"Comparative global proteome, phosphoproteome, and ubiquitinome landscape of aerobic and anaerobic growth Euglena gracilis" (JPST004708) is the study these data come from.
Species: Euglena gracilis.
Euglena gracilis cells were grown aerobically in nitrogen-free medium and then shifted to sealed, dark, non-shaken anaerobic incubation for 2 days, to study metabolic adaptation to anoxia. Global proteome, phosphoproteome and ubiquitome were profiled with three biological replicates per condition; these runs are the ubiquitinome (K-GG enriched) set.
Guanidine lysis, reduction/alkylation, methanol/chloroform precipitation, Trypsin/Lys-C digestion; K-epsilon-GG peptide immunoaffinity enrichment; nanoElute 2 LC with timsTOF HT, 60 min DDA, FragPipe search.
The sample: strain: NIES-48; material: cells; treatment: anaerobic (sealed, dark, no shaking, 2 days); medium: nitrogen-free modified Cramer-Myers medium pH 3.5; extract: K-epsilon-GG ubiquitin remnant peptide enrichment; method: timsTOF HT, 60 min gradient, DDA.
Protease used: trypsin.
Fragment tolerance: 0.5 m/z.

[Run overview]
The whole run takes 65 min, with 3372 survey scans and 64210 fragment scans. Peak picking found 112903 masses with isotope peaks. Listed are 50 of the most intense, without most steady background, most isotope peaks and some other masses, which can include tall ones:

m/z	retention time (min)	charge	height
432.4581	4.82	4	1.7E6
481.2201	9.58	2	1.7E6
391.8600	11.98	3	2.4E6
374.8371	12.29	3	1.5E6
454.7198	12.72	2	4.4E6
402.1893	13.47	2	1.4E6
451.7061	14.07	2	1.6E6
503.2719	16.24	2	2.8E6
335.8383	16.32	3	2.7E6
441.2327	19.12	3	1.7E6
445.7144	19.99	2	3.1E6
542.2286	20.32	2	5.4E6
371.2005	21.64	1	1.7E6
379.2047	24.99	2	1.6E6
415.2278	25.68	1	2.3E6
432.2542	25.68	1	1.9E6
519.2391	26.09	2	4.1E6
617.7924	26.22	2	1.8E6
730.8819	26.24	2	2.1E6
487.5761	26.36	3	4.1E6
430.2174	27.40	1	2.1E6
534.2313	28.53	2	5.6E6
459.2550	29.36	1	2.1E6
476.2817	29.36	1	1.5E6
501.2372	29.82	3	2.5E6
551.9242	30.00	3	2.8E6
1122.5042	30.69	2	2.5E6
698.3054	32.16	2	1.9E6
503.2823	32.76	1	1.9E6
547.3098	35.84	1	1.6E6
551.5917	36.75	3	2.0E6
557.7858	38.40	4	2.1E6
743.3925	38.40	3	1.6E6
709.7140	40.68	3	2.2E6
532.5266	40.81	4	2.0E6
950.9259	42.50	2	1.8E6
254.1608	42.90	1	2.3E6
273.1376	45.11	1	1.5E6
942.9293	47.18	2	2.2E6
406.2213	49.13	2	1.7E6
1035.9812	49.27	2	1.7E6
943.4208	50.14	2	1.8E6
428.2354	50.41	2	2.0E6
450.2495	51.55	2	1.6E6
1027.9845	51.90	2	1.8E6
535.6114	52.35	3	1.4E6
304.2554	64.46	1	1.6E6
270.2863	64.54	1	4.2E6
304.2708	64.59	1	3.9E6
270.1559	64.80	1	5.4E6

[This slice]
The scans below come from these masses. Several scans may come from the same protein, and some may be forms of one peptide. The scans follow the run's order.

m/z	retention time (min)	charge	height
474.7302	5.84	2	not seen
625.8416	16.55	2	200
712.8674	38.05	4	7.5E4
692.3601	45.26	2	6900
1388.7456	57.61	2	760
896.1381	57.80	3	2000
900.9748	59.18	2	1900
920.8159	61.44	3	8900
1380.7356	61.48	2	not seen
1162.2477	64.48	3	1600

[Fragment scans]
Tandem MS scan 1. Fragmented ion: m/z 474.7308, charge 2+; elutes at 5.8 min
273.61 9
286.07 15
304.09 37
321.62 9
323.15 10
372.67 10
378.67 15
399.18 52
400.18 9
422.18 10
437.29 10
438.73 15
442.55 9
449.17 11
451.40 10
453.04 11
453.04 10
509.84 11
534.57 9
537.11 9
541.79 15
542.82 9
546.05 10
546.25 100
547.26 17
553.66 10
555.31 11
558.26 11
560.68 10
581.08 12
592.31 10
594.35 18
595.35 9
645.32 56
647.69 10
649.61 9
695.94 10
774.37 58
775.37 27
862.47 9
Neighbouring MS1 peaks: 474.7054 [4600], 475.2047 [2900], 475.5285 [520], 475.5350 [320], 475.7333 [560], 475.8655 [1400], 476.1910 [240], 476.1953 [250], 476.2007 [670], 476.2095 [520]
Putative peptide: SSEVFHSR
How sure: 0.98
From: Chloroplast light-harvesting complex I protein (Lhca10, A8HPE4, Euglena gracilis)
Fragment annotation:
273.61 9 y4^2
286.07 15 b3-H2O
304.09 37 b3
321.62 9 unknown
323.15 10 y5^2
372.67 10 unknown
378.67 15 unknown
399.18 52 y3
400.18 9 y3 iso1
422.18 10 unknown
437.29 10 unknown
438.73 15 unknown
442.55 9 unknown
449.17 11 unknown
451.40 10 unknown
453.04 11 unknown
453.04 10 unknown
509.84 11 unknown
534.57 9 unknown
537.11 9 unknown
541.79 15 unknown
542.82 9 unknown
546.05 10 unknown
546.25 100 y4
547.26 17 y4 iso1
553.66 10 unknown
555.31 11 unknown
558.26 11 unknown
560.68 10 unknown
581.08 12 unknown
592.31 10 unknown
594.35 18 unknown
595.35 9 unknown
645.32 56 y5
647.69 10 unknown
649.61 9 unknown
695.94 10 unknown
774.37 58 y6
775.37 27 y6 iso1
862.47 9 unknown

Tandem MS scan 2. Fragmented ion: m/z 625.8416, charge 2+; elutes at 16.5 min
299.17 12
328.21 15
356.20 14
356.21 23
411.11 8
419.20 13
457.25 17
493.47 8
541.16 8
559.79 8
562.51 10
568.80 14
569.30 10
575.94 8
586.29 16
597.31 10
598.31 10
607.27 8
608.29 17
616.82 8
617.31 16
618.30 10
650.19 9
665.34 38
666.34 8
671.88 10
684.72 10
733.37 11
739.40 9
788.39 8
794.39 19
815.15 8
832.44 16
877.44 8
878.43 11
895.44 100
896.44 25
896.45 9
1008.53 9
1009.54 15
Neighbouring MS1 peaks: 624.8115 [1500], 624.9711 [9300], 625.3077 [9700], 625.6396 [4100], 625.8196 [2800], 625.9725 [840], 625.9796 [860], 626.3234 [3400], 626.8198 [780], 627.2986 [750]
Putative peptide: K[+114.0429]LTEFVNTGK
How sure: 0.99
From: glutamate--tRNA ligase (A0A1L3A3A3, Euglena gracilis)
Fragment annotation:
299.17 12 unknown
328.21 15 a2
356.20 14 unknown
356.21 23 b2
411.11 8 unknown
419.20 13 y4
457.25 17 b3
493.47 8 unknown
541.16 8 unknown
559.79 8 unknown
562.51 10 unknown
568.80 14 unknown
569.30 10 b4-NH3
575.94 8 unknown
586.29 16 b4
597.31 10 unknown
598.31 10 unknown
607.27 8 unknown
608.29 17 unknown
616.82 8 precursor-H2O^2
617.31 16 unknown
618.30 10 unknown
650.19 9 unknown
665.34 38 y6
666.34 8 y6 iso1
671.88 10 unknown
684.72 10 unknown
733.37 11 b5
739.40 9 unknown
788.39 8 unknown
794.39 19 y7
815.15 8 unknown
832.44 16 b6
877.44 8 y8-H2O
878.43 11 y8-NH3
895.44 100 y8
896.44 25 y8 iso1
896.45 9 unknown
1008.53 9 y9
1009.54 15 unknown

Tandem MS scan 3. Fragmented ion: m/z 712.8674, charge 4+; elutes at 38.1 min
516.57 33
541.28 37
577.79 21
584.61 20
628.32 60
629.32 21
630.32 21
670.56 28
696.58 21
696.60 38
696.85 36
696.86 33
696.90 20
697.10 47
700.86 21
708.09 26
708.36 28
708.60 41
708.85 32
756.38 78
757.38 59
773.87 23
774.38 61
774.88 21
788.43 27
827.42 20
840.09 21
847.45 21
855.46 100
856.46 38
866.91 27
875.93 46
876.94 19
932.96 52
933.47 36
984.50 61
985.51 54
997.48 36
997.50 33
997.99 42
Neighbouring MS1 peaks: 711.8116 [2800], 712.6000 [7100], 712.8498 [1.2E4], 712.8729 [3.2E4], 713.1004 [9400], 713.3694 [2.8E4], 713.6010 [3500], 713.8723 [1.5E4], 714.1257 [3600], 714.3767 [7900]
Putative peptide: EAEIKNGRLAM[+15.9949]NGM[+15.9949]FGLEVQSHVTGK
How sure: 0.90
From: Light-harvesting complex I LH38 proteins (P08976, Euglena gracilis)
Fragment annotation:
516.57 33 unknown
541.28 37 y5
577.79 21 y11^2
584.61 20 unknown
628.32 60 y6
629.32 21 y6 iso1
630.32 21 unknown
670.56 28 unknown
696.58 21 unknown
696.60 38 unknown
696.85 36 unknown
696.86 33 unknown
696.90 20 unknown
697.10 47 unknown
700.86 21 b13^2
708.09 26 unknown
708.36 28 unknown
708.60 41 precursor-H2O^4
708.85 32 unknown
756.38 78 y7
757.38 59 unknown
773.87 23 unknown
774.38 61 b14^2
774.88 21 unknown
788.43 27 unknown
827.42 20 unknown
840.09 21 unknown
847.45 21 unknown
855.46 100 y8
856.46 38 y8 iso1
866.91 27 unknown
875.93 46 unknown
876.94 19 unknown
932.96 52 b17^2
933.47 36 unknown
984.50 61 y9
985.51 54 unknown
997.48 36 b18^2
997.50 33 unknown
997.99 42 unknown

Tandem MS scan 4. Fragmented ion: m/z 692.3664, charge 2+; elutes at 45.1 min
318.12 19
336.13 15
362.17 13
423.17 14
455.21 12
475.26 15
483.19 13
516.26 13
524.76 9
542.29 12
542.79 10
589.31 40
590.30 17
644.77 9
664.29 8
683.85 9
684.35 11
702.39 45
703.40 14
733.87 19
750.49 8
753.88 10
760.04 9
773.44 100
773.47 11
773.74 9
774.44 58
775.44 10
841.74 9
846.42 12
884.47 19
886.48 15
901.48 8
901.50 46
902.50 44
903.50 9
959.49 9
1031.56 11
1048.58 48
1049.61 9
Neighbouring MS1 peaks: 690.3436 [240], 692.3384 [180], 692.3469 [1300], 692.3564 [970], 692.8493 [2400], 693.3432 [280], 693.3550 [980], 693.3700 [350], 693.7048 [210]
Putative peptide: TSFFQALNINTK
How sure: 0.99
From: 60S large subunit ribosomal protein uL10 (A0A7L5NT17, Euglena gracilis)
Fragment annotation:
318.12 19 b3-H2O
336.13 15 b3
362.17 13 y3
423.17 14 unknown
455.21 12 a4
475.26 15 y4
483.19 13 b4
516.26 13 unknown
524.76 9 y9^2
542.29 12 unknown
542.79 10 unknown
589.31 40 y5
590.30 17 y5 iso1
644.77 9 unknown
664.29 8 b6-H2O
683.85 9 unknown
684.35 11 unknown
702.39 45 y6
703.40 14 y6 iso1
733.87 19 unknown
750.49 8 unknown
753.88 10 unknown
760.04 9 unknown
773.44 100 y7
773.47 11 unknown
773.74 9 unknown
774.44 58 unknown
775.44 10 unknown
841.74 9 unknown
846.42 12 unknown
884.47 19 y8-NH3
886.48 15 unknown
901.48 8 unknown
901.50 46 y8
902.50 44 unknown
903.50 9 unknown
959.49 9 unknown
1031.56 11 y9-NH3
1048.58 48 y9
1049.61 9 y9 iso1

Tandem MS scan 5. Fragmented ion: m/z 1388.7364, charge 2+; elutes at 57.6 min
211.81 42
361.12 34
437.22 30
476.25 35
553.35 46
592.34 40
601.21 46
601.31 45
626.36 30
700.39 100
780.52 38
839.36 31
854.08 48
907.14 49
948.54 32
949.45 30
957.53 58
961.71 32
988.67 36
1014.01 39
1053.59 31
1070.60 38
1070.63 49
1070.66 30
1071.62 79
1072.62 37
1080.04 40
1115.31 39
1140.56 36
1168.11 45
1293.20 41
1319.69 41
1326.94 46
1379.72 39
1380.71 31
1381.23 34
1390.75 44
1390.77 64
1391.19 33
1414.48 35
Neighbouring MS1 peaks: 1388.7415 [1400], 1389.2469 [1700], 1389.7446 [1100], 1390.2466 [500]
Putative peptide: LAM[+15.9949]LGVVGSLIPELQGQGAWYTLSEK
How sure: 0.60
Competing matches: another sequence or form 0.40
From: Chloroplast light-harvesting complex I protein (Lhca10, A8HPE4, Euglena gracilis), if the peptide is right
Fragment annotation:
211.81 42 unknown
361.12 34 unknown
437.22 30 unknown
476.25 35 y4
553.35 46 unknown
592.34 40 unknown
601.21 46 b6
601.31 45 unknown
626.36 30 unknown
700.39 100 b7
780.52 38 unknown
839.36 31 unknown
854.08 48 y15^2
907.14 49 unknown
948.54 32 unknown
949.45 30 unknown
957.53 58 b10
961.71 32 unknown
988.67 36 unknown
1014.01 39 unknown
1053.59 31 unknown
1070.60 38 unknown
1070.63 49 b11
1070.66 30 unknown
1071.62 79 unknown
1072.62 37 unknown
1080.04 40 unknown
1115.31 39 unknown
1140.56 36 unknown
1168.11 45 unknown
1293.20 41 unknown
1319.69 41 unknown
1326.94 46 unknown
1379.72 39 precursor-H2O^2
1380.71 31 unknown
1381.23 34 unknown
1390.75 44 unknown
1390.77 64 unknown
1391.19 33 unknown
1414.48 35 unknown

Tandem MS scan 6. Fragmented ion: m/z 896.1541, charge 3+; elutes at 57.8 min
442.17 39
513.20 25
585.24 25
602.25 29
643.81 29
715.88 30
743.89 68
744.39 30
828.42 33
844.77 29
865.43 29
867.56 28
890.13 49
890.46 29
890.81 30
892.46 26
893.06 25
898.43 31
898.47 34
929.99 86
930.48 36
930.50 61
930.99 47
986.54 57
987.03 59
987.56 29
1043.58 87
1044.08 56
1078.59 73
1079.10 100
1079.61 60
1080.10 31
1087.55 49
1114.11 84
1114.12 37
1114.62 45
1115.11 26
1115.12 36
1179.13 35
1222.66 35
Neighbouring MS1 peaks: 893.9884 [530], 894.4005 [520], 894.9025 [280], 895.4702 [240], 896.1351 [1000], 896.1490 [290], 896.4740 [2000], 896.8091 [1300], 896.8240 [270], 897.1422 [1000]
Putative peptide: VGSSEAALLQMLGIKPFFYGM[+15.9949]AIVK
How sure: 0.85
Competing matches: VGSSEAALLQM[+15.9949]LGIKPFFYGMAIVK 0.05
The site of the modification is ambiguous.
From: 60S large subunit ribosomal protein uL10 (A0A7L5NT17, Euglena gracilis)
Fragment annotation, taking the likeliest candidate:
442.17 39 unknown
513.20 25 b6-H2O
585.24 25 unknown
602.25 29 b7
643.81 29 unknown
715.88 30 y12^2
743.89 68 y13^2
744.39 30 unknown
828.42 33 b9
844.77 29 unknown
865.43 29 unknown
867.56 28 unknown
890.13 49 precursor-H2O^3
890.46 29 unknown
890.81 30 unknown
892.46 26 unknown
893.06 25 unknown
898.43 31 unknown
898.47 34 unknown
929.99 86 y16^2
930.48 36 unknown
930.50 61 unknown
930.99 47 unknown
986.54 57 unknown
987.03 59 y17^2
987.56 29 unknown
1043.58 87 y18^2
1044.08 56 unknown
1078.59 73 unknown
1079.10 100 y19^2
1079.61 60 unknown
1080.10 31 unknown
1087.55 49 b11
1114.11 84 y20^2
1114.12 37 unknown
1114.62 45 unknown
1115.11 26 unknown
1115.12 36 unknown
1179.13 35 y21^2
1222.66 35 unknown

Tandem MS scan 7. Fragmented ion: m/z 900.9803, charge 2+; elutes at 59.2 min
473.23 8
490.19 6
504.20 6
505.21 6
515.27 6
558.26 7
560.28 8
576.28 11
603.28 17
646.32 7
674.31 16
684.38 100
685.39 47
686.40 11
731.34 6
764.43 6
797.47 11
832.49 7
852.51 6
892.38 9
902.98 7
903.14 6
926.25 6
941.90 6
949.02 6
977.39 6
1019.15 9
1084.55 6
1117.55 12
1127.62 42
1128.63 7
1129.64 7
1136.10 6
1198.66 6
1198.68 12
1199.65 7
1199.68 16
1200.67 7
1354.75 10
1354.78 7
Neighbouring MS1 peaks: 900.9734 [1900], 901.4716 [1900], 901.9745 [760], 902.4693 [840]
Putative peptide: MAMLGVAGC[+57.0215]LIPELLGR
How sure: 0.90
From: Chloroplast light-harvesting complex I protein (Lhca10, A8HPE4, Euglena gracilis)
Fragment annotation:
473.23 8 unknown
490.19 6 unknown
504.20 6 b5
505.21 6 unknown
515.27 6 unknown
558.26 7 unknown
560.28 8 unknown
576.28 11 unknown
603.28 17 b6
646.32 7 a7
674.31 16 b7
684.38 100 y6
685.39 47 y6 iso1
686.40 11 unknown
731.34 6 b8
764.43 6 unknown
797.47 11 y7
832.49 7 unknown
852.51 6 unknown
892.38 9 unknown
902.98 7 unknown
903.14 6 unknown
926.25 6 unknown
941.90 6 unknown
949.02 6 unknown
977.39 6 unknown
1019.15 9 unknown
1084.55 6 unknown
1117.55 12 b11
1127.62 42 y10
1128.63 7 y10 iso1
1129.64 7 unknown
1136.10 6 unknown
1198.66 6 unknown
1198.68 12 y11
1199.65 7 y11 iso1
1199.68 16 unknown
1200.67 7 unknown
1354.75 10 y13
1354.78 7 unknown

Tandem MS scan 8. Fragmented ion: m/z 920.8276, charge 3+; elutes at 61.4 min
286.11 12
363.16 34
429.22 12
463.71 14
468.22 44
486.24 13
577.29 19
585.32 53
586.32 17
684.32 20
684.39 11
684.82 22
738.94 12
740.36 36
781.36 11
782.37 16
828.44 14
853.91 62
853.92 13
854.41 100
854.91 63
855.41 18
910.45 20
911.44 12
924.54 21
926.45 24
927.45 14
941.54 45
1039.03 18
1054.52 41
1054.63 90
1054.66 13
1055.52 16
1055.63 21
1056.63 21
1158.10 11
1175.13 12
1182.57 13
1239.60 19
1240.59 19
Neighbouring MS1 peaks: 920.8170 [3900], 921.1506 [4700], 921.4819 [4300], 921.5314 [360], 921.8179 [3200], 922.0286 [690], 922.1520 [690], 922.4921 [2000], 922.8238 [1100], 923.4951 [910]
Putative peptide: LAMLGVVGSLIPELQGQGAWYTLSEK
How sure: 0.99
From: Chloroplast light-harvesting complex I protein (Lhca10, A8HPE4, Euglena gracilis)
Fragment annotation:
286.11 12 unknown
363.16 34 y3
429.22 12 b4
463.71 14 y7^2
468.22 44 b5-H2O
486.24 13 b5
577.29 19 y5
585.32 53 b6
586.32 17 b6 iso1
684.32 20 unknown
684.39 11 b7
684.82 22 unknown
738.94 12 unknown
740.36 36 y6
781.36 11 unknown
782.37 16 unknown
828.44 14 b9
853.91 62 y15^2 or b17^2
853.92 13 unknown
854.41 100 unknown
854.91 63 unknown
855.41 18 unknown
910.45 20 y16^2
911.44 12 unknown
924.54 21 unknown
926.45 24 y7
927.45 14 y7 iso1
941.54 45 b10
1039.03 18 y19^2
1054.52 41 y9
1054.63 90 b11
1054.66 13 unknown
1055.52 16 unknown
1055.63 21 unknown
1056.63 21 unknown
1158.10 11 y22-NH3^2 or y22-H2O^2
1175.13 12 unknown
1182.57 13 y10
1239.60 19 y11
1240.59 19 unknown

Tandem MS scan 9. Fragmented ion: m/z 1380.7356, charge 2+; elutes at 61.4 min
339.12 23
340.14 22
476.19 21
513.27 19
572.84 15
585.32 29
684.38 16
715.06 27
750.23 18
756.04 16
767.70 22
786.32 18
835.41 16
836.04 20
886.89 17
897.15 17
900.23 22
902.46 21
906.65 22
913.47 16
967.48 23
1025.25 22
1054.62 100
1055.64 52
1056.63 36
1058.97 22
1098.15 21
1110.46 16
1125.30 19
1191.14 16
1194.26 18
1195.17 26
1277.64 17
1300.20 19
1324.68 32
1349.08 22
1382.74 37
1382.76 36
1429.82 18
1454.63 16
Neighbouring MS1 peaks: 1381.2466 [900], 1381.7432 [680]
Putative peptide: LAMLGVVGSLIPELQGQGAWYTLSEK
How sure: 0.60
Competing matches: another sequence or form 0.40
From: Chloroplast light-harvesting complex I protein (Lhca10, A8HPE4, Euglena gracilis), if the peptide is right
Fragment annotation:
339.12 23 unknown
340.14 22 unknown
476.19 21 y4
513.27 19 unknown
572.84 15 unknown
585.32 29 b6
684.38 16 b7
715.06 27 unknown
750.23 18 unknown
756.04 16 unknown
767.70 22 unknown
786.32 18 unknown
835.41 16 unknown
836.04 20 unknown
886.89 17 unknown
897.15 17 unknown
900.23 22 unknown
902.46 21 unknown
906.65 22 unknown
913.47 16 a10
967.48 23 unknown
1025.25 22 unknown
1054.62 100 b11 or y9
1055.64 52 unknown
1056.63 36 unknown
1058.97 22 unknown
1098.15 21 unknown
1110.46 16 unknown
1125.30 19 unknown
1191.14 16 unknown
1194.26 18 unknown
1195.17 26 unknown
1277.64 17 unknown
1300.20 19 unknown
1324.68 32 y25^2
1349.08 22 unknown
1382.74 37 unknown
1382.76 36 unknown
1429.82 18 unknown
1454.63 16 unknown

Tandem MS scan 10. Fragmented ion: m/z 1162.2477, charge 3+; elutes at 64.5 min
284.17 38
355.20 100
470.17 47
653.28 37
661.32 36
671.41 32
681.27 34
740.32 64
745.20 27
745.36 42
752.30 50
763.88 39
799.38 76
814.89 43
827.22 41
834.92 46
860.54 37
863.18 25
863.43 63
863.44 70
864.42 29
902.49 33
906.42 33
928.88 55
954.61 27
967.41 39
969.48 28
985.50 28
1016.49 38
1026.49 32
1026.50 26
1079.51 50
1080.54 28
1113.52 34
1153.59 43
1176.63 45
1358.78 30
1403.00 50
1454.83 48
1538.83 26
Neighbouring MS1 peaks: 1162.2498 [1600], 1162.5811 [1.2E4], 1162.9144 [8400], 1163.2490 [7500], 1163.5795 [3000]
Putative peptide: [-17.0265]-QFGPGPNGEVIGFTELALIGMLFSYPLEYWR
How sure: 0.60
Competing matches: another sequence or form 0.40
From: Chloroplast light-harvesting complex I protein (Lhca10, A8HPE4, Euglena gracilis), if the peptide is right
Fragment annotation:
284.17 38 unknown
355.20 100 unknown
470.17 47 b5
653.28 37 y4
661.32 36 unknown
671.41 32 unknown
681.27 34 b7
740.32 64 unknown
745.20 27 unknown
745.36 42 unknown
752.30 50 unknown
763.88 39 unknown
799.38 76 unknown
814.89 43 unknown
827.22 41 unknown
834.92 46 unknown
860.54 37 unknown
863.18 25 unknown
863.43 63 unknown
863.44 70 y6
864.42 29 y6 iso1
902.49 33 unknown
906.42 33 b18^2
928.88 55 unknown
954.61 27 unknown
967.41 39 unknown
969.48 28 unknown
985.50 28 unknown
1016.49 38 unknown
1026.49 32 y7
1026.50 26 unknown
1079.51 50 b11
1080.54 28 b11 iso1
1113.52 34 y8
1153.59 43 unknown
1176.63 45 unknown
1358.78 30 unknown
1403.00 50 y24^2
1454.83 48 unknown
1538.83 26 unknown

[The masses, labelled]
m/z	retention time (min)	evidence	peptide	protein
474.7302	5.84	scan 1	SSEVFHSR	Lhca10
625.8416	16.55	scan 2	K[+114.0429]LTEFVNTGK	glutamate--tRNA ligase (A0A1L3A3A3)
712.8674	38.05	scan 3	EAEIKNGRLAM[+15.9949]NGM[+15.9949]FGLEVQSHVTGK	Light-harvesting complex I LH38 proteins (P08976)
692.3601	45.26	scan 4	TSFFQALNINTK	60S large subunit ribosomal protein uL10 (A0A7L5NT17)
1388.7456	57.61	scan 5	LAM[+15.9949]LGVVGSLIPELQGQGAWYTLSEK (uncertain)	Lhca10, if the peptide is right
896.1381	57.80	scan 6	VGSSEAALLQMLGIKPFFYGM[+15.9949]AIVK (site uncertain)	60S large subunit ribosomal protein uL10 (A0A7L5NT17)
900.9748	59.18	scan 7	MAMLGVAGC[+57.0215]LIPELLGR	Lhca10
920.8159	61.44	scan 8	LAMLGVVGSLIPELQGQGAWYTLSEK	Lhca10
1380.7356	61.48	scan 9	LAMLGVVGSLIPELQGQGAWYTLSEK (uncertain)	Lhca10, if the peptide is right
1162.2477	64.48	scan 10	[-17.0265]-QFGPGPNGEVIGFTELALIGMLFSYPLEYWR (uncertain)	Lhca10, if the peptide is right

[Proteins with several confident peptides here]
- Scans 1, 7 and 8: 3 peptides of Chloroplast light-harvesting complex I protein (Lhca10, A8HPE4, Euglena gracilis). These scans cover residues 110-143 and 301-317 of its 786 residues. Scans 5, 9 and 10 may belong here too.
- Scans 4 and 6: 2 peptides of 60S large subunit ribosomal protein uL10 (A0A7L5NT17, Euglena gracilis). These scans cover residues 163-174 and 195-219 of its 348 residues.